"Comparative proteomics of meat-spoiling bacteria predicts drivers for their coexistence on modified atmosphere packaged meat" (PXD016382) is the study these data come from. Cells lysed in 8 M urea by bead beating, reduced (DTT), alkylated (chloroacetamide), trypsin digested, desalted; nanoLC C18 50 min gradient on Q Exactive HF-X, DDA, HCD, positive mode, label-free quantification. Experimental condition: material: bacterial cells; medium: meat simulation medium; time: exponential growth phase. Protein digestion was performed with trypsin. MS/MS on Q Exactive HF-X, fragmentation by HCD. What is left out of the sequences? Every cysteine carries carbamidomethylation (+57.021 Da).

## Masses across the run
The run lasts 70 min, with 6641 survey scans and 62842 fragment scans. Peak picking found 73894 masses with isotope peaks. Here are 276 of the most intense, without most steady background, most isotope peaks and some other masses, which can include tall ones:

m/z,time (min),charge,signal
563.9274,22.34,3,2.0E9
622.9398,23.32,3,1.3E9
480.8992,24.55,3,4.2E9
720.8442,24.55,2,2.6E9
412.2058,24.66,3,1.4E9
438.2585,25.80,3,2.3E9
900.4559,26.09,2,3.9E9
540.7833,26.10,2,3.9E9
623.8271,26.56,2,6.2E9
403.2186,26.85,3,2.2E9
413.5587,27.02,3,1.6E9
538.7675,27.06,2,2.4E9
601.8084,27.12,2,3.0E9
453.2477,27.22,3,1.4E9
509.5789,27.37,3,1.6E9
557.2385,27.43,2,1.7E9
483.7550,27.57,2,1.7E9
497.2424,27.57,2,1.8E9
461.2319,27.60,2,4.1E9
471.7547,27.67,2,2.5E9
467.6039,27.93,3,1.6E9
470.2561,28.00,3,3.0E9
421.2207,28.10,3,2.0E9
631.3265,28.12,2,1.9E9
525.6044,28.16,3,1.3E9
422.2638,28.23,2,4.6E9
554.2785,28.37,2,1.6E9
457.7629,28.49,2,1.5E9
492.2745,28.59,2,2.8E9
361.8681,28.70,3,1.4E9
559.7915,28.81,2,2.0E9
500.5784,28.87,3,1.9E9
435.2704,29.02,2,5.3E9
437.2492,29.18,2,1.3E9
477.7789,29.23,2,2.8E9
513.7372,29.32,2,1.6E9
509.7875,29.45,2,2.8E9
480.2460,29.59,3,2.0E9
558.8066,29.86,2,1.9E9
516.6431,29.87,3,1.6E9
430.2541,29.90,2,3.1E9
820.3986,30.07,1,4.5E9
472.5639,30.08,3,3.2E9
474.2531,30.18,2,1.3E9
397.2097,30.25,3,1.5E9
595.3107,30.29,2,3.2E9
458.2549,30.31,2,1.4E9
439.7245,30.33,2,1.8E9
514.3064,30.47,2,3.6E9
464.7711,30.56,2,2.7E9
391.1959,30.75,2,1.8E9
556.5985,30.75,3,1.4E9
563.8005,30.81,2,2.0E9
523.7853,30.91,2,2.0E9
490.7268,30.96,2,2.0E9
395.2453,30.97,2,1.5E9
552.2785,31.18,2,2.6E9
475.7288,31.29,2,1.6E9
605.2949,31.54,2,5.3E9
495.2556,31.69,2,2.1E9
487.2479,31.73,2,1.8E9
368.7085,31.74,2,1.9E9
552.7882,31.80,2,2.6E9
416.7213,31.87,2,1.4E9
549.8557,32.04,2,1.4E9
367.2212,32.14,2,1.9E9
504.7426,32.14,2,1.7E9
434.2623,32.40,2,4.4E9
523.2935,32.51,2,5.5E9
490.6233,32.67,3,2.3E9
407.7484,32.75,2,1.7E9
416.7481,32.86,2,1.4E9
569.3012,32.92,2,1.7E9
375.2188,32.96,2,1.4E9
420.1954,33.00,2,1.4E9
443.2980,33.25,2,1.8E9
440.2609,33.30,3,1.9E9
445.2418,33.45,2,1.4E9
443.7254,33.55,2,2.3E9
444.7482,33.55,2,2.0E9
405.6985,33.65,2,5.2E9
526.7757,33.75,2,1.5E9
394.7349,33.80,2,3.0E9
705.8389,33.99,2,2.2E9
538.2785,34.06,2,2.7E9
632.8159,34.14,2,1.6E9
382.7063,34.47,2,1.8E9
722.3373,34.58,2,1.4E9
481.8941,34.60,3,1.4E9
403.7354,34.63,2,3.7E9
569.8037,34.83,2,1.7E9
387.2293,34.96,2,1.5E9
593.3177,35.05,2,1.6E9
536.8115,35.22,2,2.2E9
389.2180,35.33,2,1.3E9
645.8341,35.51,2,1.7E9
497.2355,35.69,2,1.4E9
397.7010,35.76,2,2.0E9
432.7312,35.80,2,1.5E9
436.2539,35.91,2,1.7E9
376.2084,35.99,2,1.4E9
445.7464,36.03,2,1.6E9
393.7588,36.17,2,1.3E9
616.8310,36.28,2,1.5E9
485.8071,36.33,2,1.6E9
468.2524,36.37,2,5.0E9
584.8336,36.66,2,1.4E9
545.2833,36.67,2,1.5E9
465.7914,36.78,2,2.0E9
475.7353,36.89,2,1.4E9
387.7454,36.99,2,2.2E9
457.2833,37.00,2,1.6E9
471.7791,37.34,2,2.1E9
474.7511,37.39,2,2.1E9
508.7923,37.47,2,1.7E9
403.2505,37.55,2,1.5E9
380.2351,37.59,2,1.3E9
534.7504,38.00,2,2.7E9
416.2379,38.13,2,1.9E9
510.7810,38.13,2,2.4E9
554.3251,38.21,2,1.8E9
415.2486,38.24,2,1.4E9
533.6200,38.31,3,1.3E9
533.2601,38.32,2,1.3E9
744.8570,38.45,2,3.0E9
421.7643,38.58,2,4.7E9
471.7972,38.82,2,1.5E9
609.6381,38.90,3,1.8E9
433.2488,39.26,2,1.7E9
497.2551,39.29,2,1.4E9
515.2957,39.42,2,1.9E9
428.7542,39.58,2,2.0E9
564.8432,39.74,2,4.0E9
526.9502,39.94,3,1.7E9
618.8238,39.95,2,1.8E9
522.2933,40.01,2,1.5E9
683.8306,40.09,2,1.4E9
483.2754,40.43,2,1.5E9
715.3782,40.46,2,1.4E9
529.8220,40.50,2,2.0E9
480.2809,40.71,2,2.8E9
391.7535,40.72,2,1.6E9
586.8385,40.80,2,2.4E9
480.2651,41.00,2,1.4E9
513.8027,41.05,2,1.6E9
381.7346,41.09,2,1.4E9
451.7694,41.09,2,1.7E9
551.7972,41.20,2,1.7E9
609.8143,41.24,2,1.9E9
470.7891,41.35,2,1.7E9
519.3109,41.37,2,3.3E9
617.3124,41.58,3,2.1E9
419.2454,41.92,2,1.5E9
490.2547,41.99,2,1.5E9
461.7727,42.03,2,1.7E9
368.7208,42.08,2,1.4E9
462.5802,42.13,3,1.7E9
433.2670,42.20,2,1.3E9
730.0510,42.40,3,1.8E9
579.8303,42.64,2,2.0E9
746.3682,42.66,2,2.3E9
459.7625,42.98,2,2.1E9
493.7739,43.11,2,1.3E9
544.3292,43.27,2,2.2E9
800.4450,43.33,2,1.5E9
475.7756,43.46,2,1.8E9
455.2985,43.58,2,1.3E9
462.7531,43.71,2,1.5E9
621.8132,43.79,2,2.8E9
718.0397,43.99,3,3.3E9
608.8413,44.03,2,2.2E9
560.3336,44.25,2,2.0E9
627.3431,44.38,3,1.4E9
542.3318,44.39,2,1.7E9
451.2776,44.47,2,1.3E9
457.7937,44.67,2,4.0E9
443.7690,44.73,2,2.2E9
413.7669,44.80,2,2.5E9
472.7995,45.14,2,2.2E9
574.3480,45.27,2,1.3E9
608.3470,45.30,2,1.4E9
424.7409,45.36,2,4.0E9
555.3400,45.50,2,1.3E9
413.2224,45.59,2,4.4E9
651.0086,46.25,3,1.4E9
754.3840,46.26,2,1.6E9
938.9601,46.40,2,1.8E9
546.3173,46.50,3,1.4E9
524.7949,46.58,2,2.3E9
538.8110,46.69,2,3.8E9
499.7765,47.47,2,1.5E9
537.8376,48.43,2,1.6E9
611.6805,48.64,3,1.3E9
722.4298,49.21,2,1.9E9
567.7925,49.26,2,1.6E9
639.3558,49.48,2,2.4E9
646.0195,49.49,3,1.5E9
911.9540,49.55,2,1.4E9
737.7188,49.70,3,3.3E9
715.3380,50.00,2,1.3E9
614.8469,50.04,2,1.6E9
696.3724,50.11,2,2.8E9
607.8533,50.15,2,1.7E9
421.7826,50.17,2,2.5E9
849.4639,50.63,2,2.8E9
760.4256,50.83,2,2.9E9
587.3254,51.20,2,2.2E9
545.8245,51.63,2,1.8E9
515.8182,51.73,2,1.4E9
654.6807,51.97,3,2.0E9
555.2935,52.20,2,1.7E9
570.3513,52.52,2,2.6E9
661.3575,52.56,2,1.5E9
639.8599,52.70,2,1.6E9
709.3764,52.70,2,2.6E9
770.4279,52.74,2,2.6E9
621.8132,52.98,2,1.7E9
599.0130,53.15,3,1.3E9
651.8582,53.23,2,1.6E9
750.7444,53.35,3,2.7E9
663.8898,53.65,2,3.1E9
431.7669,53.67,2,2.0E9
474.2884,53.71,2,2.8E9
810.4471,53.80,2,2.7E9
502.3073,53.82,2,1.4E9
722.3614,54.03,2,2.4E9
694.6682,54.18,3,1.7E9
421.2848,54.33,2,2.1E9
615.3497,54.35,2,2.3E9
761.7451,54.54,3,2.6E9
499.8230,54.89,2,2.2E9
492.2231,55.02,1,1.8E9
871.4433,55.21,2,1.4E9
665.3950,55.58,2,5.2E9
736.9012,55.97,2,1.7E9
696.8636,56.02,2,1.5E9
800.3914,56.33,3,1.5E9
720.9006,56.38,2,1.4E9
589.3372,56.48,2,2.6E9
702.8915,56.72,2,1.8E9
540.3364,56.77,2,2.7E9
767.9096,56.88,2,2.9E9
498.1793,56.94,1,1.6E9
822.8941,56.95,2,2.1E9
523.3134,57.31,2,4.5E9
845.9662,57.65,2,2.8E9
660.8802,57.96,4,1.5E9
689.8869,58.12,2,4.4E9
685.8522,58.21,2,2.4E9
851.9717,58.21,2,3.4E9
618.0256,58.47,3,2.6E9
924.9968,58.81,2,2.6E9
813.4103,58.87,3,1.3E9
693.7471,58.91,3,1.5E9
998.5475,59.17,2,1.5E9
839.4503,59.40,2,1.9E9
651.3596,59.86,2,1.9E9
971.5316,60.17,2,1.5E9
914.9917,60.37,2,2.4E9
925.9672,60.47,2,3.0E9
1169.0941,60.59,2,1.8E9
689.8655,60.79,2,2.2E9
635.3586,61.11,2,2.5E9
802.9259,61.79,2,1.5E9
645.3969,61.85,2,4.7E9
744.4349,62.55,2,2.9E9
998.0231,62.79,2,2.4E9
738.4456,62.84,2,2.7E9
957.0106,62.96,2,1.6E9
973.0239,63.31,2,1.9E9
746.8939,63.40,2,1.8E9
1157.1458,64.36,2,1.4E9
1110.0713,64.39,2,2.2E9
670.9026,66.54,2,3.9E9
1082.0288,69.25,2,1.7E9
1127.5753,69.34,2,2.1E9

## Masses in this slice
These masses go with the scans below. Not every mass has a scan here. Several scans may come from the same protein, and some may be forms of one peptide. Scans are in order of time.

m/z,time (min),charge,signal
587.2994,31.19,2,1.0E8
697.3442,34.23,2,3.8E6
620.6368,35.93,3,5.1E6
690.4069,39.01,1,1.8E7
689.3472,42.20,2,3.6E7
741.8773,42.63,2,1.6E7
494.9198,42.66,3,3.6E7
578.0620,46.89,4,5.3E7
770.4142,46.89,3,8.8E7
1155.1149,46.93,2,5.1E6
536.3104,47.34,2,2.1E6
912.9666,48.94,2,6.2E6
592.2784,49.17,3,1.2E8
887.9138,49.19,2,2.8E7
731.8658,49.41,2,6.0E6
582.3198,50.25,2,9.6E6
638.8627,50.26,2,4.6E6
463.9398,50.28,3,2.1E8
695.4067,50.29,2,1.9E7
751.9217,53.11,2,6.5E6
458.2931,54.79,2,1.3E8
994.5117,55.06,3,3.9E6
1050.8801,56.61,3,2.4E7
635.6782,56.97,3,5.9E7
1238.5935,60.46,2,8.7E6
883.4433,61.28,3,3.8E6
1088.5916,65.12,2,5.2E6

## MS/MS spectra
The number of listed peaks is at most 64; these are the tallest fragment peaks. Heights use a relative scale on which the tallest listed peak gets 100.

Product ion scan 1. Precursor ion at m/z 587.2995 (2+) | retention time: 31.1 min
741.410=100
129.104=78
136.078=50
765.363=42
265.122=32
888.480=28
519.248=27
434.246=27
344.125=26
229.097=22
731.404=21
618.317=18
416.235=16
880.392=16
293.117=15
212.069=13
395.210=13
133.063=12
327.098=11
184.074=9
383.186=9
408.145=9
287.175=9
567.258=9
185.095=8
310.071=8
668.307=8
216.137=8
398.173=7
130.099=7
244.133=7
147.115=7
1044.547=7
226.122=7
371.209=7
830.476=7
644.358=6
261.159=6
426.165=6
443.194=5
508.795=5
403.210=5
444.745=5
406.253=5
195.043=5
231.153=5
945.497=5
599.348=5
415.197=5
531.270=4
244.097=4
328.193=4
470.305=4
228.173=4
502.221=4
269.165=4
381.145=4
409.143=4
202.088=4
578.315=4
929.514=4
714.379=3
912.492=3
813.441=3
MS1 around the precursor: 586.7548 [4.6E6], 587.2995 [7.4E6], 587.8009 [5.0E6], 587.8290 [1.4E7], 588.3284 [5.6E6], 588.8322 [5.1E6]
Candidate peptides:
  NNDVLVKEEN | 0.99
Source protein: Glycine--tRNA ligase alpha subunit (glyQ, A0AAW9JWU7)
Ion assignments: y1 = 133.06 | y4 = 519.25 | y5 = 618.32 | y6 = 731.40 | y7 = 830.48 | y8 = 945.50 | b2 = 229.10 | b3 = 344.13 | b4 = 443.19 | b8 = 912.49 | y2-18 = 244.10 | y4-17 = 502.22 | y6-17 = 714.38 | y7-17 = 813.44 | b2-17 = 212.07 | b3-17 = 327.10 | b4-17 = 426.17 | a4 = 415.20 | internal DVL = 328.19 | internal LVKE = 470.31
Apparently also in the isolation window: YEDPTGDYGR (2+, m/z 586.75): b2 = 293.12 | y3 = 395.21 | b3 = 408.15 | y5 = 567.26 | y6 = 668.31 | y7 = 765.36 | y8 = 880.39

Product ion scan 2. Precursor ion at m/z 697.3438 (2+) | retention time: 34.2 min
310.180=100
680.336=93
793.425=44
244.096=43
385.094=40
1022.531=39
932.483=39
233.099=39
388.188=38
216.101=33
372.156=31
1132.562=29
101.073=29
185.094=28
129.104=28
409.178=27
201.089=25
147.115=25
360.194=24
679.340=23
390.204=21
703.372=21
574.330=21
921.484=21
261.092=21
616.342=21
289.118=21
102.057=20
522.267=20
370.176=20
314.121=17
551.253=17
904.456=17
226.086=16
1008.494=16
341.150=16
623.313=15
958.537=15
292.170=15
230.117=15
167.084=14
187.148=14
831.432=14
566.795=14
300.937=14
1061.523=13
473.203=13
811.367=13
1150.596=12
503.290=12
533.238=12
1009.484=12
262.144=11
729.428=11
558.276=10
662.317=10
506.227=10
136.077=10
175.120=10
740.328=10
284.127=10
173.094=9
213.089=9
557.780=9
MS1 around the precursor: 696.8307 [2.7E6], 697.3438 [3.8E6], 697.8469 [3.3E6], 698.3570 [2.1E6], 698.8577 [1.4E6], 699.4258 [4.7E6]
Candidate peptides:
  NEQTQLGTIM(+15.99)DK | 0.99
Source protein: MarR family transcriptional regulator (RAK27_07735, A0AAW9JPI0)
Ion assignments: y1 = 147.12 | y2 = 262.14 | y3 = 409.18 | y4 = 522.27 | y5 = 623.31 | y6 = 680.34 | y7 = 793.43 | y8 = 921.48 | y9 = 1022.53 | y10 = 1150.60 | b2 = 244.10 | b3 = 372.16 | b4 = 473.20 | b10 = 1132.56 | y1-18 = 129.10 | y6-64 = 616.34 | y6-18 = 662.32 | y7-64 = 729.43 | y8-17 = 904.46 | y9-64 = 958.54 | y10-18(2+) = 566.80 | b2-18 = 226.09 | a2 = 216.10 | imm Q = 101.07 | imm E = 102.06

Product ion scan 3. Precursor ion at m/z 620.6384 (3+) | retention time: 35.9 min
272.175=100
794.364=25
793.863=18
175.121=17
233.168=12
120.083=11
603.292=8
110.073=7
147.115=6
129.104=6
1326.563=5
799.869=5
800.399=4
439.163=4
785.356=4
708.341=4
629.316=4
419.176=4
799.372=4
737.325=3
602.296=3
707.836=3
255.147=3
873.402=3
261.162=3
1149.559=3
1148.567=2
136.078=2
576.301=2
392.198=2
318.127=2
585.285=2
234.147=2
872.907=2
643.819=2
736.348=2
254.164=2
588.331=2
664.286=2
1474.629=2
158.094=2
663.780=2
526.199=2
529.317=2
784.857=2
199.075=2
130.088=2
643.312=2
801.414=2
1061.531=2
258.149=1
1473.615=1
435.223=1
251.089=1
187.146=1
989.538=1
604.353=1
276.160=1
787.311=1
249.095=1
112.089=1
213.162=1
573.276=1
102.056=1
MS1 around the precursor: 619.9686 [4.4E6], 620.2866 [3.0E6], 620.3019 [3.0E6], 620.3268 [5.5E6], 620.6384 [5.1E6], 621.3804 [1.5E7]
Candidate peptides:
  LFGGGRPDFNSHEGDPR as its M+2 isotope | 0.99
Source protein: MarR family transcriptional regulator (RAK27_07735, A0AAW9JPI0)
Ion assignments: y1 = 175.12 | y2 = 272.18 | y5 = 573.28 | y15(2+) = 799.37 | y16(2+) = 872.91 | b2 = 261.16 | b6 = 588.33 | b10 = 1061.53 | b11 = 1148.57 | b12(2+) = 643.31 | b13(2+) = 707.84 | b14(2+) = 736.35 | b15(2+) = 793.86 | y1-17 = 158.09 | y2-18 = 254.16 | y2-17 = 255.15 | b8-17(2+) = 392.20 | b15-18(2+) = 784.86 | b15-17(2+) = 785.36 | a2 = 233.17 | internal HEGD = 439.16 | imm E = 102.06 | imm H = 110.07 | imm R-17 = 112.09 | imm F = 120.08 | b12(2+) isotope = 643.82 | b13(2+) isotope = 708.34 | b15(2+) isotope = 794.36 | y15(2+) isotope = 799.87 | y16(2+) isotope = 873.40

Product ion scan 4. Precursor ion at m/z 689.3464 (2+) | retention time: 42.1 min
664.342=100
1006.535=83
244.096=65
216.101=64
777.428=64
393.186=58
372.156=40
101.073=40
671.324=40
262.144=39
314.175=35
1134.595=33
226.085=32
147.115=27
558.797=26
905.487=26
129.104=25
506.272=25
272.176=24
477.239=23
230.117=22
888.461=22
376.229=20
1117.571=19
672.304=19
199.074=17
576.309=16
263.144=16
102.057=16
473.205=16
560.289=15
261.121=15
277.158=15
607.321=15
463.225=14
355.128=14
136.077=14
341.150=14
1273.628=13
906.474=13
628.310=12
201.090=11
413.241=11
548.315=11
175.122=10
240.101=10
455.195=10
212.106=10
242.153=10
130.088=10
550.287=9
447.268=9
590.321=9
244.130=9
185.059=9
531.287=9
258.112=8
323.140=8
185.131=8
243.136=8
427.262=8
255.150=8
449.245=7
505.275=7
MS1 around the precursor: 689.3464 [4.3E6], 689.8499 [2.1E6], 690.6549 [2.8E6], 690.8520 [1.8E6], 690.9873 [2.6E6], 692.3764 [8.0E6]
Compared with scan 2, the neutral mass is about 15.99 Da lighter. Recurring here: that scan's b2, b3, b4, y1 and y2. Moved by the same mass: that scan's y3 to 393.19, y4 to 506.27, y5 to 607.32, y6 to 664.34, y7 to 777.43.
Candidate peptides:
  NEQTQLGTIMDK | 0.99
Source protein: MarR family transcriptional regulator (RAK27_07735, A0AAW9JPI0)
Ion assignments: y1 = 147.12 | y2 = 262.14 | y3 = 393.19 | y4 = 506.27 | y5 = 607.32 | y6 = 664.34 | y7 = 777.43 | y8 = 905.49 | y9 = 1006.54 | y10 = 1134.60 | b2 = 244.10 | b3 = 372.16 | b4 = 473.21 | y1-18 = 129.10 | y1-17 = 130.09 | y2-18 = 244.13 | y8-17 = 888.46 | y10-17 = 1117.57 | y10-18(2+) = 558.80 | b2-18 = 226.09 | b3-17 = 355.13 | b4-18 = 455.20 | a2 = 216.10 | internal QT-18 = 212.11 | internal QT = 230.12 | internal EQ-18 = 240.10 | internal QL = 242.15 | internal EQ = 258.11 | imm Q = 101.07 | imm E = 102.06

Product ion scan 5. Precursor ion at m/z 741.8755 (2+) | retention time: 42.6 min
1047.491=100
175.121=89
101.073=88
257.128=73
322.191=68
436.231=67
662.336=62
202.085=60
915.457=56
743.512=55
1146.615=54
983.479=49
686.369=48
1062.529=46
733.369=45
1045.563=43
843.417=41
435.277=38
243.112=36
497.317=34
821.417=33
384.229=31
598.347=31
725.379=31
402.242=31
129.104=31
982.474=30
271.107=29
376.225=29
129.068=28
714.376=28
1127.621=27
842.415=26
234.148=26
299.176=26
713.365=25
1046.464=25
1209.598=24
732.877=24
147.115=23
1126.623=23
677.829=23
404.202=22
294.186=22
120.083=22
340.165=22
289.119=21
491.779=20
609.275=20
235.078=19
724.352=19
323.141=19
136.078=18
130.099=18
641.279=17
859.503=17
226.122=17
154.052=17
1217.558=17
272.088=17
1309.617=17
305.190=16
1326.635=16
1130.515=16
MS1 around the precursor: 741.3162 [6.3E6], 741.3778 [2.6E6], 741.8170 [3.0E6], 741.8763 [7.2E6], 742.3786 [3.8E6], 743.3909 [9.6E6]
Candidate peptides:
  GAQFFGGRPEFGGR | 0.90
Source protein: MarR family transcriptional regulator (RAK27_07735, A0AAW9JPI0)
Ion assignments: y1 = 175.12 | y6 = 662.34 | y13(2+) = 713.37 | b2 = 129.07 | b3 = 257.13 | b4 = 404.20 | b8 = 821.42 | y9-17 = 915.46 | y10-17 = 1062.53 | y11-17 = 1209.60 | a2 = 101.07 | prec-17(2+) = 733.37 | imm F = 120.08
Apparently also in the isolation window: SNSM(+15.99)GM(+15.99)EDYIFR (2+, m/z 741.32): b2 = 202.09 | b3 = 289.12 | y2 = 322.19 | y3 = 435.28 | y4 = 598.35 | y6 = 842.42

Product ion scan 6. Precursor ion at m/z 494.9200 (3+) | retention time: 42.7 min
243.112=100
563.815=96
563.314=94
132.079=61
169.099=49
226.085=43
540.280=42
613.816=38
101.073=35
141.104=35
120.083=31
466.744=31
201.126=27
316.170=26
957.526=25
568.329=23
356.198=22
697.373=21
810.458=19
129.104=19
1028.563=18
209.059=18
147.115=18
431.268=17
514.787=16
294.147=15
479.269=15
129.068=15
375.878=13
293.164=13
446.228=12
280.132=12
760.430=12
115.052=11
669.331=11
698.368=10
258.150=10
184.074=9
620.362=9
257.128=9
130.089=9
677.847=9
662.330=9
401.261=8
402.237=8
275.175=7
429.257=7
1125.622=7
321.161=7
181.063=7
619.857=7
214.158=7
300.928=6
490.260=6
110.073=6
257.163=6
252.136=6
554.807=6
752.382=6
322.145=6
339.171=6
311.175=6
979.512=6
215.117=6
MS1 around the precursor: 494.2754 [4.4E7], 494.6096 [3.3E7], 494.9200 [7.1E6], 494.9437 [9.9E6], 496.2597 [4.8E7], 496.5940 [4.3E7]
Same neutral mass as scan 5, in a different charge state and at about the same time. Shared peaks include that scan's b2, b3 and y6.
Candidate peptides:
  GAQFFGGRPEFGGR | 0.90
Source protein: MarR family transcriptional regulator (RAK27_07735, A0AAW9JPI0)
Ion assignments: y6 = 662.33 | y9(2+) = 466.74 | y10(2+) = 540.28 | y11(2+) = 613.82 | y12(2+) = 677.85 | b2 = 129.07 | b3 = 257.13 | y2-17 = 215.12 | y12-17(2+) = 669.33 | a2 = 101.07 | imm F = 120.08

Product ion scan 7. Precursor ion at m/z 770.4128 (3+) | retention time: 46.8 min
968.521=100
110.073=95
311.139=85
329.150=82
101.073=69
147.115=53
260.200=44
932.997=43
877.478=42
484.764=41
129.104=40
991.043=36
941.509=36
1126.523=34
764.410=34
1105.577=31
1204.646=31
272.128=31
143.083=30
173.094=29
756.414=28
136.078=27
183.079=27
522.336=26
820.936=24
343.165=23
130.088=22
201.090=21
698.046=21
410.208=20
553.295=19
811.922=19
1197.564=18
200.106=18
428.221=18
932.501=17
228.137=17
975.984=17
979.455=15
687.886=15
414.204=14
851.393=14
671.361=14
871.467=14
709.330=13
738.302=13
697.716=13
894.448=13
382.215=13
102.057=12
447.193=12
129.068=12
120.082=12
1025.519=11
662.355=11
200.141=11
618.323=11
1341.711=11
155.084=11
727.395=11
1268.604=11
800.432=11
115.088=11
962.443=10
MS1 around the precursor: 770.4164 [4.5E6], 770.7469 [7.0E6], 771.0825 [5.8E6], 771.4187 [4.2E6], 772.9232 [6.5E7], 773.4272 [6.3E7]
Candidate peptides:
  EAQVQIEHGLVHPAYDYVLK | 0.99
Source protein: Glycine--tRNA ligase alpha subunit (glyQ, A0AAW9JWU7)
Ion assignments: y1 = 147.12 | y2 = 260.20 | y4 = 522.34 | y6 = 800.43 | y7 = 871.47 | y8 = 968.52 | y8(2+) = 484.76 | y12(2+) = 687.89 | y13(2+) = 756.41 | y14(2+) = 820.94 | y15(2+) = 877.48 | y16(2+) = 941.51 | y17(2+) = 991.04 | y19(3+) = 727.40 | b2 = 201.09 | b3 = 329.15 | b4 = 428.22 | b10 = 1105.58 | b10(2+) = 553.30 | b11 = 1204.65 | b12 = 1341.71 | b12(2+) = 671.36 | b16(2+) = 894.45 | b17(2+) = 975.98 | b18(2+) = 1025.52 | y1-18 = 129.10 | y1-17 = 130.09 | y16-18(2+) = 932.50 | y16-17(2+) = 933.00 | b2-18 = 183.08 | b3-18 = 311.14 | b4-18 = 410.21 | b12-18(2+) = 662.36 | a1 = 102.06 | a2 = 173.09 | prec-18(3+) = 764.41 | internal AQ = 200.11 | internal QV-28 = 200.14 | internal QV = 228.14 | internal PAYD = 447.19 | internal PAYDYV = 709.33 | imm Q = 101.07 | imm H = 110.07 | imm Y = 136.08

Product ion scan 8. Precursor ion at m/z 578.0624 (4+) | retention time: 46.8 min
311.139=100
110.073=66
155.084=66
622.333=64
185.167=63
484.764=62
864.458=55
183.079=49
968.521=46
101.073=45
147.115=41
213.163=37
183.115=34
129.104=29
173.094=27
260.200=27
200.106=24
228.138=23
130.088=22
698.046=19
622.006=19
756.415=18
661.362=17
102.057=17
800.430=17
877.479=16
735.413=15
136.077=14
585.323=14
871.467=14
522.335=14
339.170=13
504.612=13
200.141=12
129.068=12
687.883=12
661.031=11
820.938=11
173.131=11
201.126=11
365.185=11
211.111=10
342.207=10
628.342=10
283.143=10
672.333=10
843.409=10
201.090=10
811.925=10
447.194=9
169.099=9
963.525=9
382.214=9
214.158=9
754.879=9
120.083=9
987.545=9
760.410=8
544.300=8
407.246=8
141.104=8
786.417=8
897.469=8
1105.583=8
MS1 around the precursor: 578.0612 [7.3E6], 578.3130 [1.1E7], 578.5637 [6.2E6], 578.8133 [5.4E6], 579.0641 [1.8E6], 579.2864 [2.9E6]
The same neutral mass as scan 7, at another charge and at about the same time. Shared peaks include scan 7's y6, y7, y8, y8(2+), y12(2+), y13(2+), y14(2+) and y15(2+).
Candidate peptides:
  EAQVQIEHGLVHPAYDYVLK | 0.99
Source protein: Glycine--tRNA ligase alpha subunit (glyQ, A0AAW9JWU7)
Ion assignments: y1 = 147.12 | y2 = 260.20 | y4 = 522.34 | y6 = 800.43 | y7 = 871.47 | y8 = 968.52 | y8(2+) = 484.76 | y12(2+) = 687.88 | y13(2+) = 756.42 | y13(3+) = 504.61 | y14(2+) = 820.94 | y15(2+) = 877.48 | y15(3+) = 585.32 | y17(3+) = 661.03 | b2 = 201.09 | b10 = 1105.58 | y1-18 = 129.10 | y1-17 = 130.09 | y14-18(2+) = 811.93 | b2-18 = 183.08 | b3-18 = 311.14 | a1 = 102.06 | a2 = 173.09 | internal PA-28 = 141.10 | internal PA = 169.10 | internal LV-28 = 185.17 | internal AQ = 200.11 | internal QV-28 = 200.14 | internal LV = 213.16 | internal QV = 228.14 | internal HGLV = 407.25 | internal PAYD = 447.19 | imm Q = 101.07 | imm H = 110.07 | imm Y = 136.08 | y17(3+) isotope = 661.36

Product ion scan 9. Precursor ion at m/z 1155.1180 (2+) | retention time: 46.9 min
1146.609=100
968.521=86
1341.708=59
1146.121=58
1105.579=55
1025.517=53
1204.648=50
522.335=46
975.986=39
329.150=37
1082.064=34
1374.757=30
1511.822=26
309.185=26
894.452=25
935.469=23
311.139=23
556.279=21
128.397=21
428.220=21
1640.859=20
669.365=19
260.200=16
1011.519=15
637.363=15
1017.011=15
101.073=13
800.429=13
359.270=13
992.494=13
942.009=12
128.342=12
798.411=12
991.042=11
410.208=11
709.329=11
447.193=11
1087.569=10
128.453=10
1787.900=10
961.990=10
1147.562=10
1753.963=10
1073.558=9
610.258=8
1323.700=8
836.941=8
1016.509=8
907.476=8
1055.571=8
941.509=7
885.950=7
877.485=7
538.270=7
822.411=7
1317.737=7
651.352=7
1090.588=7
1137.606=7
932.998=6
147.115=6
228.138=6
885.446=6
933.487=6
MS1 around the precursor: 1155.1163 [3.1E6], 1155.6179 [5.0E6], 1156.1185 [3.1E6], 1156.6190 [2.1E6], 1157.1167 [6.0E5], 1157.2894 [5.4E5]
Same neutral mass as scan 8, in a different charge state and at about the same time. The peaks in common include that scan's b10, y1, y2, y4, y6, y8 and y15(2+).
Candidate peptides:
  EAQVQIEHGLVHPAYDYVLK | 0.99
Source protein: Glycine--tRNA ligase alpha subunit (glyQ, A0AAW9JWU7)
Ion assignments: y1 = 147.12 | y2 = 260.20 | y3 = 359.27 | y4 = 522.34 | y5 = 637.36 | y6 = 800.43 | y8 = 968.52 | y11 = 1317.74 | y12 = 1374.76 | y13 = 1511.82 | y14 = 1640.86 | y15 = 1753.96 | y15(2+) = 877.49 | y16(2+) = 941.51 | y17(2+) = 991.04 | y19(2+) = 1090.59 | b3 = 329.15 | b4 = 428.22 | b5 = 556.28 | b6 = 669.37 | b7 = 798.41 | b8 = 935.47 | b9 = 992.49 | b10 = 1105.58 | b11 = 1204.65 | b12 = 1341.71 | b15(2+) = 836.94 | b16 = 1787.90 | b16(2+) = 894.45 | b17(2+) = 975.99 | b18(2+) = 1025.52 | b19(2+) = 1082.06 | y16-17(2+) = 933.00 | b3-18 = 311.14 | b4-18 = 410.21 | b5-18 = 538.27 | b6-18 = 651.35 | b10-18 = 1087.57 | b12-18 = 1323.70 | b16-18(2+) = 885.45 | b18-18(2+) = 1016.51 | b18-17(2+) = 1017.01 | b19-17(2+) = 1073.56 | a8 = 907.48 | prec-17(2+) = 1146.61 | internal QV = 228.14 | internal PAYD = 447.19 | internal PAYDY = 610.26 | internal PAYDYV = 709.33 | imm Q = 101.07 | b16-18(2+) isotope = 885.95 | y16(2+) isotope = 942.01

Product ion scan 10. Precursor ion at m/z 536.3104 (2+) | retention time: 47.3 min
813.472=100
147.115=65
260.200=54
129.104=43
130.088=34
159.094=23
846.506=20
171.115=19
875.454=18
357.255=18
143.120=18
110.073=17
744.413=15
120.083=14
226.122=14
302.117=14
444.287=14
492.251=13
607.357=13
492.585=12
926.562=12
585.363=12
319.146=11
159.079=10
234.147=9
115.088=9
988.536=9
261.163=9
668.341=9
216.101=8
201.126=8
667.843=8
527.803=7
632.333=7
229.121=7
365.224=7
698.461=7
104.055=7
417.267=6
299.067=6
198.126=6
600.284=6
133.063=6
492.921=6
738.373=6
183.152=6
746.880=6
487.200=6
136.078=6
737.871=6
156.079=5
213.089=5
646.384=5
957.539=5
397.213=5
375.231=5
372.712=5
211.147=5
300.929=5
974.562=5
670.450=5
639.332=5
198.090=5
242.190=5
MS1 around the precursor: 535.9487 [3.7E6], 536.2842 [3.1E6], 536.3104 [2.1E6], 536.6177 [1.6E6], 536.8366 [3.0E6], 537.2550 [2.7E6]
Candidate peptides:
  PQSLGELLSK | 0.99
Source protein: MarR family transcriptional regulator (RAK27_07735, A0AAW9JPI0)
Ion assignments: y1 = 147.12 | y2 = 234.15 | y6 = 646.38 | y8 = 846.51 | y9 = 974.56 | b2 = 226.12 | y1-18 = 129.10 | y1-17 = 130.09 | y9-17 = 957.54 | a2 = 198.13 | prec-17(2+) = 527.80

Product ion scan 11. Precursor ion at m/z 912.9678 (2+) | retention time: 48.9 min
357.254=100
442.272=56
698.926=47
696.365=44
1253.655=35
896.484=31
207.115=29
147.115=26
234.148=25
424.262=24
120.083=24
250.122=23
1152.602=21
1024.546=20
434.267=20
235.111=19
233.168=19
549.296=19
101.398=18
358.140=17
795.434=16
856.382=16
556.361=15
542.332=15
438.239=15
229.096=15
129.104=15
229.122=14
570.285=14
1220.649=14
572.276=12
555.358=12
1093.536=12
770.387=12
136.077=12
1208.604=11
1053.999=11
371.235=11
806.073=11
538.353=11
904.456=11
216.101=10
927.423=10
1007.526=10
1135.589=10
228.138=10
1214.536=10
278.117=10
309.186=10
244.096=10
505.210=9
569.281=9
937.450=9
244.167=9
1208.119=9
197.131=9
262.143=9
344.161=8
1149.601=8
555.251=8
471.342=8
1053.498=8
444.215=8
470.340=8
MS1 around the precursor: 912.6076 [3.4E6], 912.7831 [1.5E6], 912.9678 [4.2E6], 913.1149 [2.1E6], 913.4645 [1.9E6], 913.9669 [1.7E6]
Candidate peptides:
  LDTNQTQQTVFDSLSK | 0.99
Source protein: MarR family transcriptional regulator (RAK27_07735, A0AAW9JPI0)
Ion assignments: y1 = 147.12 | y2 = 234.15 | y4 = 434.27 | y5 = 549.30 | y6 = 696.37 | y7 = 795.43 | y8 = 896.48 | y9 = 1024.55 | y10 = 1152.60 | y11 = 1253.66 | b2 = 229.12 | b4 = 444.22 | b5 = 572.28 | y1-18 = 129.10 | y9-17 = 1007.53 | y10-17 = 1135.59 | b5-17 = 555.25 | prec-17(2+) = 904.46 | internal TNQ = 344.16 | imm F = 120.08

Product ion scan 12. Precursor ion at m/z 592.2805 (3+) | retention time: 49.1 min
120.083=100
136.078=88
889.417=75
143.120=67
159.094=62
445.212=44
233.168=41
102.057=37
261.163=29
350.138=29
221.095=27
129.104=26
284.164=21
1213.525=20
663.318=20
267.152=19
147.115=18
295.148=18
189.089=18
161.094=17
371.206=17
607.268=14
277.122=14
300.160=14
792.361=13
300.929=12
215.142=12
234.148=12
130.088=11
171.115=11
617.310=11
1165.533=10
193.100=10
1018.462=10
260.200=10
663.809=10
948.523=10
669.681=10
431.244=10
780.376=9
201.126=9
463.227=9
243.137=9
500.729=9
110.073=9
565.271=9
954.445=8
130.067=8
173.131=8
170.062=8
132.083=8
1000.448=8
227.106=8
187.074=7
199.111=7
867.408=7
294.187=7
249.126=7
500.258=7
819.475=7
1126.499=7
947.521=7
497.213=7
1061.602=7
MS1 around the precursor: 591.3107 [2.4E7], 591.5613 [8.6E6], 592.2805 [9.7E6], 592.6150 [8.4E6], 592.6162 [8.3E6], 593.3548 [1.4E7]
Candidate peptides:
  YGEIFFEPEYEHSK | 0.99
Source protein: Glycine--tRNA ligase alpha subunit (glyQ, A0AAW9JWU7)
Ion assignments: y1 = 147.12 | y2 = 234.15 | y3 = 371.21 | y4 = 500.26 | y5 = 663.32 | y6 = 792.36 | y7 = 889.42 | y7(2+) = 445.21 | y8 = 1018.46 | y9 = 1165.53 | b2 = 221.10 | b3 = 350.14 | b4 = 463.23 | y1-18 = 129.10 | y1-17 = 130.09 | y8-18 = 1000.45 | y8-18(2+) = 500.73 | a2 = 193.10 | internal GE = 187.07 | internal EP-28 = 199.11 | internal EI-28 = 215.14 | internal EP = 227.11 | internal IF-28 = 233.17 | internal EI = 243.14 | internal FE-28 = 249.13 | internal IF = 261.16 | internal FF-28 = 267.15 | internal FE = 277.12 | internal FF = 295.15 | internal GEI = 300.16 | imm E = 102.06 | imm H = 110.07 | imm F = 120.08 | imm Y = 136.08

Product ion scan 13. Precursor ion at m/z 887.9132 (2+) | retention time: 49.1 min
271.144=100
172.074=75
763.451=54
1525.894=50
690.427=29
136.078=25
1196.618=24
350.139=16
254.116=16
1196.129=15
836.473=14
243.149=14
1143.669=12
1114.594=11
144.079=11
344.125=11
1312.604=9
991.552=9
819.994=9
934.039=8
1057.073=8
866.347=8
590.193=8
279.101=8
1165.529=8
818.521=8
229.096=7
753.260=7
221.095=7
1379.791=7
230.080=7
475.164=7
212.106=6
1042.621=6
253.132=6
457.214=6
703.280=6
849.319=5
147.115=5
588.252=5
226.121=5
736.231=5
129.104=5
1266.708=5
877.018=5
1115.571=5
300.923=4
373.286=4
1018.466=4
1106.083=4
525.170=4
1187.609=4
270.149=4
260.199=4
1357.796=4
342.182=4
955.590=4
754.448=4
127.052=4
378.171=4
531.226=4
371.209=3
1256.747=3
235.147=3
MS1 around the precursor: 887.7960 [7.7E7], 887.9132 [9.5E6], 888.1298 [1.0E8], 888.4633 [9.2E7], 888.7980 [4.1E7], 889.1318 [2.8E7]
The same neutral mass as scan 12, in a different charge state and at about the same time. Recurring here: scan 12's b2, b3, y1, y3, y8 and y9.
Candidate peptides:
  YGEIFFEPEYEHSK | 0.90
Source protein: Glycine--tRNA ligase alpha subunit (glyQ, A0AAW9JWU7)
Ion assignments: y1 = 147.12 | y3 = 371.21 | y8 = 1018.47 | y9 = 1165.53 | y10 = 1312.60 | b2 = 221.10 | b3 = 350.14 | y1-18 = 129.10 | imm Y = 136.08
Apparently also in the isolation window: NGVYDMDNNIPATITSHKPGYLIK (3+, m/z 887.80): b2 = 172.07 | y2 = 260.20 | b3 = 271.14 | y3 = 373.29 | y6 = 690.43 | y7 = 818.52 | y8 = 955.59 | y9 = 1042.62 | y10 = 1143.67 | y11 = 1256.75 | y12 = 1357.80 | y14 = 1525.89

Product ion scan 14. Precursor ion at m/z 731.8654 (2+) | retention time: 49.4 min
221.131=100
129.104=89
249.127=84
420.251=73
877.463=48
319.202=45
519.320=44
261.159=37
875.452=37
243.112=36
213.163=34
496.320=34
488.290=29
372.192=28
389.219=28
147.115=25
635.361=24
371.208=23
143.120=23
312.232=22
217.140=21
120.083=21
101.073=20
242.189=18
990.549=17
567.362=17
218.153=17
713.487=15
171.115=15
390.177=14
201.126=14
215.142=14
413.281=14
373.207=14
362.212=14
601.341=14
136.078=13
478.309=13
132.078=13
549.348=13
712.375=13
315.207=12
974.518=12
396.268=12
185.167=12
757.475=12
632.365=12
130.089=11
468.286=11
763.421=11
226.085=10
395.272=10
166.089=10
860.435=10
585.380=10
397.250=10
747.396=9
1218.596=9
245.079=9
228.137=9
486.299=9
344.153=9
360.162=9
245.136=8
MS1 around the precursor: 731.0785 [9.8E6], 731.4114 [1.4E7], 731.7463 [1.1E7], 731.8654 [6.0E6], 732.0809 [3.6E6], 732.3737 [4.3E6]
Candidate peptides:
  MLDEVGADGVMIGR | 0.90
Source protein: tRNA-dihydrouridine synthase (dusB, A0AAW9JYT3)
Ion assignments: y6 = 632.37 | y7 = 747.40 | y9 = 875.45 | y10 = 974.52 | y12 = 1218.60 | b2 = 245.14 | b3 = 360.16 | a2 = 217.14

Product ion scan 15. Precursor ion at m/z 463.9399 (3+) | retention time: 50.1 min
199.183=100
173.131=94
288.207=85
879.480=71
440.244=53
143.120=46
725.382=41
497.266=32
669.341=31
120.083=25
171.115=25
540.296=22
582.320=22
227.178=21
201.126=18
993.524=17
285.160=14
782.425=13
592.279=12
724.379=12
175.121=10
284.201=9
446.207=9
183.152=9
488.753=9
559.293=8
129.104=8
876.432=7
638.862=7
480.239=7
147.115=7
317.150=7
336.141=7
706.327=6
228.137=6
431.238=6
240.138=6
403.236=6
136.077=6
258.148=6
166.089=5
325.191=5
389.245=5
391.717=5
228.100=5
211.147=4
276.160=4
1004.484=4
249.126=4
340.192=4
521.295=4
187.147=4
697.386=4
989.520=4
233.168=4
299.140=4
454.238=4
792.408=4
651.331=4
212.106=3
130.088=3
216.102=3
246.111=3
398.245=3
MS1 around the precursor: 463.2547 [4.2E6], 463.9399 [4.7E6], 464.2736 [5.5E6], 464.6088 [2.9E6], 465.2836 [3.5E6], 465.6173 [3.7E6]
Candidate peptides:
  LLGINPLEHDIR | 0.99
Source protein: Glycine--tRNA ligase alpha subunit (glyQ, A0AAW9JWU7)
Ion assignments: y1 = 175.12 | y2 = 288.21 | y3 = 403.24 | y4 = 540.30 | y5 = 669.34 | y6 = 782.43 | y6(2+) = 391.72 | y7 = 879.48 | y7(2+) = 440.24 | y8 = 993.52 | y8(2+) = 497.27 | y10(2+) = 582.32 | y11(2+) = 638.86 | b2 = 227.18 | b3 = 284.20 | y5-18 = 651.33 | y7-18(2+) = 431.24 | y8-17(2+) = 488.75 | a2 = 199.18 | internal LG-28 = 143.12 | internal LG = 171.12 | internal PL-28 = 183.15 | internal PL = 211.15 | internal NP = 212.11 | internal IN = 228.14 | internal GIN = 285.16 | internal INP = 325.19 | internal PLE = 340.19 | internal LGIN = 398.25 | internal NPLE = 454.24 | internal PLEHD = 592.28

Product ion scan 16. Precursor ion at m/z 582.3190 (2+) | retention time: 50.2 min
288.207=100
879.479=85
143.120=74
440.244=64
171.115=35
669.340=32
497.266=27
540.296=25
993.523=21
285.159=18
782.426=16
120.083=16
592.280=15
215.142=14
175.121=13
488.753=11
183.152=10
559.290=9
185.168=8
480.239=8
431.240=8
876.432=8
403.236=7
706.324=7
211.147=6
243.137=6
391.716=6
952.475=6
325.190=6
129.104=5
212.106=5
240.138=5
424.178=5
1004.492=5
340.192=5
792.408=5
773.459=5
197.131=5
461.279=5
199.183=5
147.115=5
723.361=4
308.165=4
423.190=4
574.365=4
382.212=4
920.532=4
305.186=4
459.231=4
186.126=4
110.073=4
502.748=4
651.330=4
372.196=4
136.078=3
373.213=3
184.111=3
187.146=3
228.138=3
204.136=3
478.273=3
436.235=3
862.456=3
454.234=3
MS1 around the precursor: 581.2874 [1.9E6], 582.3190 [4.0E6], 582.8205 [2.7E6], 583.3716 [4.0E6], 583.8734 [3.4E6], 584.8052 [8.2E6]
Relative to scan 15, the neutral mass is about 226.17 Da lighter. The two peak together, so the shorter may have broken off the longer in the ion source. Recurring here: that scan's y4, y5, y6, y6(2+), y7, y7(2+), y8 and y8(2+).
Candidate peptides:
  GINPLEHDIR | 0.99
Source protein: Glycine--tRNA ligase alpha subunit (glyQ, A0AAW9JWU7)
Ion assignments: y1 = 175.12 | y2 = 288.21 | y3 = 403.24 | y4 = 540.30 | y5 = 669.34 | y6 = 782.43 | y6(2+) = 391.72 | y7 = 879.48 | y7(2+) = 440.24 | y8 = 993.52 | y8(2+) = 497.27 | b2 = 171.12 | b3 = 285.16 | b4 = 382.21 | b8 = 876.43 | y5-18 = 651.33 | y7-17 = 862.46 | y7-18(2+) = 431.24 | y8-17(2+) = 488.75 | b5-17 = 478.27 | b7-18(2+) = 372.20 | a2 = 143.12 | internal PL-28 = 183.15 | internal NP-28 = 184.11 | internal PL = 211.15 | internal NP = 212.11 | internal LE-28 = 215.14 | internal IN = 228.14 | internal LE = 243.14 | internal INP = 325.19 | internal PLE = 340.19 | internal NPLE = 454.23 | internal PLEHD = 592.28 | imm H = 110.07

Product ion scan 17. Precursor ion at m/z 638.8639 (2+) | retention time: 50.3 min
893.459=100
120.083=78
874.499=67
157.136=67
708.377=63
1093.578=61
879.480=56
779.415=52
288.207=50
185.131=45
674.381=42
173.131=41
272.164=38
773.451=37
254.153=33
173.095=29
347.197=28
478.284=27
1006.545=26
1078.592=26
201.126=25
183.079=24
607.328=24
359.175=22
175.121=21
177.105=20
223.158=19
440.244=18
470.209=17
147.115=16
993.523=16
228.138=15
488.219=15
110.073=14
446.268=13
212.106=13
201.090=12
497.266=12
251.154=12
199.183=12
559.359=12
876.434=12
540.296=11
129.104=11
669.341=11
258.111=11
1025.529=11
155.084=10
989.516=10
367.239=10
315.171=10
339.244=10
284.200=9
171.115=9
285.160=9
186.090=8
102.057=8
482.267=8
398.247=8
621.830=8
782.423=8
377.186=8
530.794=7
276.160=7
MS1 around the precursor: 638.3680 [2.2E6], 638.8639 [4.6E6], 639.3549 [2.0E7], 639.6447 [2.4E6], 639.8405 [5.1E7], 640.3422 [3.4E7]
Compared with scan 15, this peptide measures about 113.08 Da lighter. The two peak together, so the shorter may have broken off the longer in the ion source. Recurring here: that scan's y2, y4, y5, y6, y7, y7(2+), y8 and y8(2+). Shifted by that mass: that scan's b3 to 171.12 (b2 here).
Candidate peptides:
  LGINPLEHDIR | 0.99
Source protein: Glycine--tRNA ligase alpha subunit (glyQ, A0AAW9JWU7)
Ion assignments: y1 = 175.12 | y2 = 288.21 | y4 = 540.30 | y5 = 669.34 | y6 = 782.42 | y7 = 879.48 | y7(2+) = 440.24 | y8 = 993.52 | y8(2+) = 497.27 | b2 = 171.12 | b3 = 284.20 | b4 = 398.25 | b9 = 989.52 | imm E = 102.06 | imm H = 110.07

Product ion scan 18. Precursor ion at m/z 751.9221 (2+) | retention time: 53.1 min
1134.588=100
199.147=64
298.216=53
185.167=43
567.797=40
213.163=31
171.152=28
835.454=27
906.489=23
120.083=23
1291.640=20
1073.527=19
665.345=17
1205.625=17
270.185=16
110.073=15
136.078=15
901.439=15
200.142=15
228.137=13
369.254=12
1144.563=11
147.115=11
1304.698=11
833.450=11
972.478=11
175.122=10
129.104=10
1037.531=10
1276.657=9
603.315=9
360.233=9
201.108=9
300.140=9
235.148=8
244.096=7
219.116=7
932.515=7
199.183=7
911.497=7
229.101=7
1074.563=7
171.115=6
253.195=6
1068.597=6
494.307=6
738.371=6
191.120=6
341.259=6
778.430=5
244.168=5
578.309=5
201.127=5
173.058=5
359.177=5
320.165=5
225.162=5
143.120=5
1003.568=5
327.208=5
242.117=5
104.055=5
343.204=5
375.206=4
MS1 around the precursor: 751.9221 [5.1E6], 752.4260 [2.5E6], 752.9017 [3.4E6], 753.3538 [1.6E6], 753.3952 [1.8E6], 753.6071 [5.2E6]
Candidate peptides:
  VVVAPMAGISNAAFR | 0.99
Source protein: tRNA-dihydrouridine synthase (dusB, A0AAW9JYT3)
Ion assignments: y1 = 175.12 | y5 = 578.31 | y6 = 665.35 | y7 = 778.43 | y8 = 835.45 | y9 = 906.49 | y10 = 1037.53 | y11 = 1134.59 | y11(2+) = 567.80 | y12 = 1205.63 | y12(2+) = 603.32 | y13 = 1304.70 | b2 = 199.15 | b3 = 298.22 | b4 = 369.25 | a2 = 171.15 | a4 = 341.26 | internal VA-28 = 143.12 | internal VA = 171.12 | internal AF-28 = 191.12 | internal PM-28 = 201.11 | internal IS = 201.13 | internal AF = 219.12 | internal PM = 229.10 | internal VVA = 270.19 | internal APM = 300.14 | imm M = 104.06 | imm F = 120.08

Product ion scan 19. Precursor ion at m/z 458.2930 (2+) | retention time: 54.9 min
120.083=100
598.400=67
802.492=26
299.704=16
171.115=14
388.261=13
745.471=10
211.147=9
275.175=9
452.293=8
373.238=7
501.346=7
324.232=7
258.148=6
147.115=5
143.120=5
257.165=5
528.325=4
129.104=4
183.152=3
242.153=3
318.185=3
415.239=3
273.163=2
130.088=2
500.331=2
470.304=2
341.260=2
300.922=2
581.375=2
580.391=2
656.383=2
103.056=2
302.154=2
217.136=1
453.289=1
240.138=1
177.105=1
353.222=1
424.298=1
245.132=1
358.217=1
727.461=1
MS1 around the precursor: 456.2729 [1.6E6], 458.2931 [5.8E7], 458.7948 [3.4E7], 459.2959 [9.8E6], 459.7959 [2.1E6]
Candidate peptides:
  LGFPLLQK | 0.99
Source protein: Glycine--tRNA ligase alpha subunit (glyQ, A0AAW9JWU7)
Ion assignments: y1 = 147.12 | y2 = 275.18 | y3 = 388.26 | y4 = 501.35 | y5 = 598.40 | y5(2+) = 299.70 | y6 = 745.47 | y6(2+) = 373.24 | y7 = 802.49 | b2 = 171.12 | b3 = 318.19 | b4 = 415.24 | b5 = 528.33 | y1-18 = 129.10 | y1-17 = 130.09 | y2-18 = 257.17 | y2-17 = 258.15 | y5-17 = 581.38 | a2 = 143.12 | a5 = 500.33 | internal PL-28 = 183.15 | internal PL = 211.15 | internal FP-28 = 217.14 | internal LQ = 242.15 | internal FP = 245.13 | internal GFP = 302.15 | internal PLL = 324.23 | internal FPL = 358.22 | internal PLLQ = 452.29 | imm F = 120.08

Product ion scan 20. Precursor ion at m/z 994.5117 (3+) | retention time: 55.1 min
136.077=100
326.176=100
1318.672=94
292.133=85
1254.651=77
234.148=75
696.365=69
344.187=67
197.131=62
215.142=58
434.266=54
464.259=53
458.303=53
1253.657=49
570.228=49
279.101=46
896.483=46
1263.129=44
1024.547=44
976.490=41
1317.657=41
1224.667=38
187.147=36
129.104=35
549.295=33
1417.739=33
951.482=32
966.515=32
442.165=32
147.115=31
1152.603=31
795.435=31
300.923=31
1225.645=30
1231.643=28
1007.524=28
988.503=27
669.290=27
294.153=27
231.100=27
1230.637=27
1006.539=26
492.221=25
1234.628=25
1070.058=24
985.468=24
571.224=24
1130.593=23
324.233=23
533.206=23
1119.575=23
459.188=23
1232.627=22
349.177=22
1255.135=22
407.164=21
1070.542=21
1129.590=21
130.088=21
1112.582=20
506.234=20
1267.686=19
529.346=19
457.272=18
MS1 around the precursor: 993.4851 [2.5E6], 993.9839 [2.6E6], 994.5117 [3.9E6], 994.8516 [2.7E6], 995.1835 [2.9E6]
Compared with scan 11, this peptide measures about 1156.59 Da heavier. Shared peaks include scan 11's y4, y5, y6, y7, y8, y9, y10 and y11.
Candidate peptides:
  LTELGTEVADKLDTNQTQQTVFDSLSK | 0.90
Source protein: MarR family transcriptional regulator (RAK27_07735, A0AAW9JPI0)
Ion assignments: y1 = 147.12 | y2 = 234.15 | y4 = 434.27 | y5 = 549.30 | y6 = 696.37 | y7 = 795.44 | y8 = 896.48 | y9 = 1024.55 | y10 = 1152.60 | y11 = 1253.66 | y20(2+) = 1119.58 | y22(2+) = 1234.63 | y23(2+) = 1263.13 | b2 = 215.14 | b3 = 344.19 | b4 = 457.27 | y1-18 = 129.10 | y1-17 = 130.09 | y9-18 = 1006.54 | y9-17 = 1007.52 | b2-18 = 197.13 | b3-18 = 326.18 | a2 = 187.15 | prec-18(3+) = 988.50 | internal TE = 231.10 | internal DTNQ = 459.19

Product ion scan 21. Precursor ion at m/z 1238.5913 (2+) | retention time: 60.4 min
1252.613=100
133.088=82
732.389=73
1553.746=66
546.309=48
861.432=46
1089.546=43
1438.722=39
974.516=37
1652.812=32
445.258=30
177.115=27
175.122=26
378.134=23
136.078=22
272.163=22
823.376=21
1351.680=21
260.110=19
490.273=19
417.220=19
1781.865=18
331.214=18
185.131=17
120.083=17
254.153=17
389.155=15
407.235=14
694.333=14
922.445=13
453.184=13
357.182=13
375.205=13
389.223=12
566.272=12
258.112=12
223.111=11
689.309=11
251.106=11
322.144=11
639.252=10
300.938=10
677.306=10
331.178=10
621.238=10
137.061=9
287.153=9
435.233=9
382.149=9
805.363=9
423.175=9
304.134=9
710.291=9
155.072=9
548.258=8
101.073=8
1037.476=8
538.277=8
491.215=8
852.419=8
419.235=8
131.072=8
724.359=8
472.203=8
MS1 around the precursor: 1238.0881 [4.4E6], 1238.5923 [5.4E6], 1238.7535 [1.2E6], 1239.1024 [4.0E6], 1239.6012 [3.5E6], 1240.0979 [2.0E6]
Candidate peptides:
  LASYMQEVDSVYDLEWTNGVR as its M+1 isotope | 0.99
Source protein: Glycine--tRNA ligase alpha subunit (glyQ, A0AAW9JWU7)
Ion assignments: y1 = 175.12 | y3 = 331.21 | y4 = 445.26 | y5 = 546.31 | y6 = 732.39 | y7 = 861.43 | y8 = 974.52 | y9 = 1089.55 | y10 = 1252.61 | y11 = 1351.68 | y12 = 1438.72 | y13 = 1553.75 | y14 = 1652.81 | y15 = 1781.87 | b2 = 185.13 | b3 = 272.16 | b4 = 435.23 | b5 = 566.27 | b6 = 694.33 | b7 = 823.38 | b8 = 922.45 | b9 = 1037.48 | b3-18 = 254.15 | b4-18 = 417.22 | b5-18 = 548.26 | b6-17 = 677.31 | b7-18 = 805.36 | a4 = 407.24 | a5 = 538.28 | internal SY-28 = 223.11 | internal SY = 251.11 | internal QE = 258.11 | internal MQ = 260.11 | internal ASY-18 = 304.13 | internal ASY = 322.14 | internal QEV = 357.18 | internal SYM = 382.15 | internal MQE = 389.16 | internal YMQ = 423.18 | internal ASYM = 453.18 | imm Q = 101.07 | imm Y = 136.08

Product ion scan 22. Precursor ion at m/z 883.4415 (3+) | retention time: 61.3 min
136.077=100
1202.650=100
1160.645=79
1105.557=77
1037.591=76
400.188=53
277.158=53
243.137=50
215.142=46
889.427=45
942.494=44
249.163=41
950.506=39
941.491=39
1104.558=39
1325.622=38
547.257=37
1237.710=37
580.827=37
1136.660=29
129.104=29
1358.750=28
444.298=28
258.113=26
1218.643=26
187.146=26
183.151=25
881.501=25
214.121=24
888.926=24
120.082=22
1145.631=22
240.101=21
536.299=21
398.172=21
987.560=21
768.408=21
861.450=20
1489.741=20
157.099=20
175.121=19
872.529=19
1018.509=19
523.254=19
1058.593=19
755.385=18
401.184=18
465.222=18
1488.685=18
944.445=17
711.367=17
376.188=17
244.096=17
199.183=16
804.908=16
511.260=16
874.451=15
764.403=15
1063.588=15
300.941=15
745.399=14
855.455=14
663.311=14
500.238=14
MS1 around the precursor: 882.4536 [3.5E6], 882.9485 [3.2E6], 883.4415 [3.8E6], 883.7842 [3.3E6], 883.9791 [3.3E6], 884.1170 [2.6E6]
Candidate peptides:
  TLDMLHIEENEYPLSVQIFGGDK | 0.90
Source protein: tRNA-dihydrouridine synthase (dusB, A0AAW9JYT3)
Ion assignments: y4 = 376.19 | y5 = 523.25 | y7 = 764.40 | y9 = 950.51 | y10 = 1063.59 | y11 = 1160.65 | y11(2+) = 580.83 | b2 = 215.14 | b11 = 1325.62 | b11(2+) = 663.31 | b12 = 1488.69 | y1-18 = 129.10 | a2 = 187.15 | imm F = 120.08 | imm Y = 136.08
Apparently also in the isolation window: YLMGVGSADSLIDGVIR (2+, m/z 883.48): y1 = 175.12 | b2 = 277.16 | y4 = 444.30 | b4 = 465.22 | y8 = 872.53 | y9 = 987.56 | y10 = 1058.59 | y11 = 1145.63 | y12 = 1202.65 | y14 = 1358.75

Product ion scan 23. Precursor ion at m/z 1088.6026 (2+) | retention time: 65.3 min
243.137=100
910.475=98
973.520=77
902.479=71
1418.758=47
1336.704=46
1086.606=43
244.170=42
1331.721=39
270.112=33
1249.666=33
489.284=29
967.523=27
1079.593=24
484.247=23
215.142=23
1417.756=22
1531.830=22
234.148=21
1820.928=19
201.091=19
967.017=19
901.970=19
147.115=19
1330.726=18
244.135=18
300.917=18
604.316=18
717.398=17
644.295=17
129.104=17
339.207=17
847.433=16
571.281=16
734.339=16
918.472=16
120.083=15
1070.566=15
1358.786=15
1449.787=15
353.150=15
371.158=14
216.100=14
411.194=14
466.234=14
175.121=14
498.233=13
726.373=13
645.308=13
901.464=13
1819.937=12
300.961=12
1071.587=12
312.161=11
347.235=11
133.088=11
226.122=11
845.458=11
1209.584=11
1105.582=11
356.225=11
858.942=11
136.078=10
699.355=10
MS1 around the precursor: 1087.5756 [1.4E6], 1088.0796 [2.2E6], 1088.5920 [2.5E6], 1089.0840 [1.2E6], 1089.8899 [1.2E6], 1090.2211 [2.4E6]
Candidate peptides:
  ELSFLLDMRPQSLGELLSK | 0.90
Source protein: MarR family transcriptional regulator (RAK27_07735, A0AAW9JPI0)
Ion assignments: y1 = 147.12 | y2 = 234.15 | y3 = 347.24 | y17(2+) = 967.52 | b2 = 243.14 | b9 = 1105.58 | b15(2+) = 858.94 | y1-18 = 129.10 | b3-18 = 312.16 | a2 = 215.14 | prec-18(2+) = 1079.59 | imm F = 120.08

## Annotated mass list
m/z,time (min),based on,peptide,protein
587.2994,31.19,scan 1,NNDVLVKEEN,glyQ
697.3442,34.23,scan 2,NEQTQLGTIM(+15.99)DK,MarR family transcriptional regulator (A0AAW9JPI0)
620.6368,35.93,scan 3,LFGGGRPDFNSHEGDPR as its M+2 isotope,MarR family transcriptional regulator (A0AAW9JPI0)
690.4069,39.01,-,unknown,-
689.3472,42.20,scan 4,NEQTQLGTIMDK,MarR family transcriptional regulator (A0AAW9JPI0)
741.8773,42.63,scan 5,GAQFFGGRPEFGGR,MarR family transcriptional regulator (A0AAW9JPI0)
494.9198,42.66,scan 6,GAQFFGGRPEFGGR,MarR family transcriptional regulator (A0AAW9JPI0)
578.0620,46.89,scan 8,EAQVQIEHGLVHPAYDYVLK,glyQ
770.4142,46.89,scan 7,EAQVQIEHGLVHPAYDYVLK,glyQ
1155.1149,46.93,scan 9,EAQVQIEHGLVHPAYDYVLK,glyQ
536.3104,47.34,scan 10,PQSLGELLSK,MarR family transcriptional regulator (A0AAW9JPI0)
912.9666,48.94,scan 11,LDTNQTQQTVFDSLSK,MarR family transcriptional regulator (A0AAW9JPI0)
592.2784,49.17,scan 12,YGEIFFEPEYEHSK,glyQ
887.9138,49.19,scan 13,YGEIFFEPEYEHSK,glyQ
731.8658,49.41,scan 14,MLDEVGADGVMIGR,dusB
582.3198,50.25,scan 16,GINPLEHDIR,glyQ
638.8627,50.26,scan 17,LGINPLEHDIR,glyQ
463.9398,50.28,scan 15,LLGINPLEHDIR,glyQ
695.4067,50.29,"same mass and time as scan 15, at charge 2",LLGINPLEHDIR,glyQ
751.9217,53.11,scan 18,VVVAPMAGISNAAFR,dusB
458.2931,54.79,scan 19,LGFPLLQK,glyQ
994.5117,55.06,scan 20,LTELGTEVADKLDTNQTQQTVFDSLSK,MarR family transcriptional regulator (A0AAW9JPI0)
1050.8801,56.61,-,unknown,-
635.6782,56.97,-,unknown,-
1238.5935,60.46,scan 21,LASYMQEVDSVYDLEWTNGVR as its M+1 isotope,glyQ
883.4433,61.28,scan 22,TLDMLHIEENEYPLSVQIFGGDK,dusB
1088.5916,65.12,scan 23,ELSFLLDMRPQSLGELLSK,MarR family transcriptional regulator (A0AAW9JPI0)

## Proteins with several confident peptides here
- Scans 1, 7, 8, 9, 12, 13, 15, 16, 17, 19 and 21: 8 peptides of Glycine--tRNA ligase alpha subunit (glyQ, A0AAW9JWU7). These scans cover residues 102-113, 168-202, 223-242 and 286-303 of its 303 residues.
- Scans 2, 3, 4, 5, 6, 10, 11, 20 and 23: 7 peptides of MarR family transcriptional regulator (RAK27_07735, A0AAW9JPI0). These scans cover residues 64-82, 105-143 and 165-195 of its 231 residues.
- Scans 14, 18 and 22: 3 peptides of tRNA-dihydrouridine synthase (dusB, A0AAW9JYT3). These scans cover residues 13-27, 55-77 and 214-227 of its 331 residues.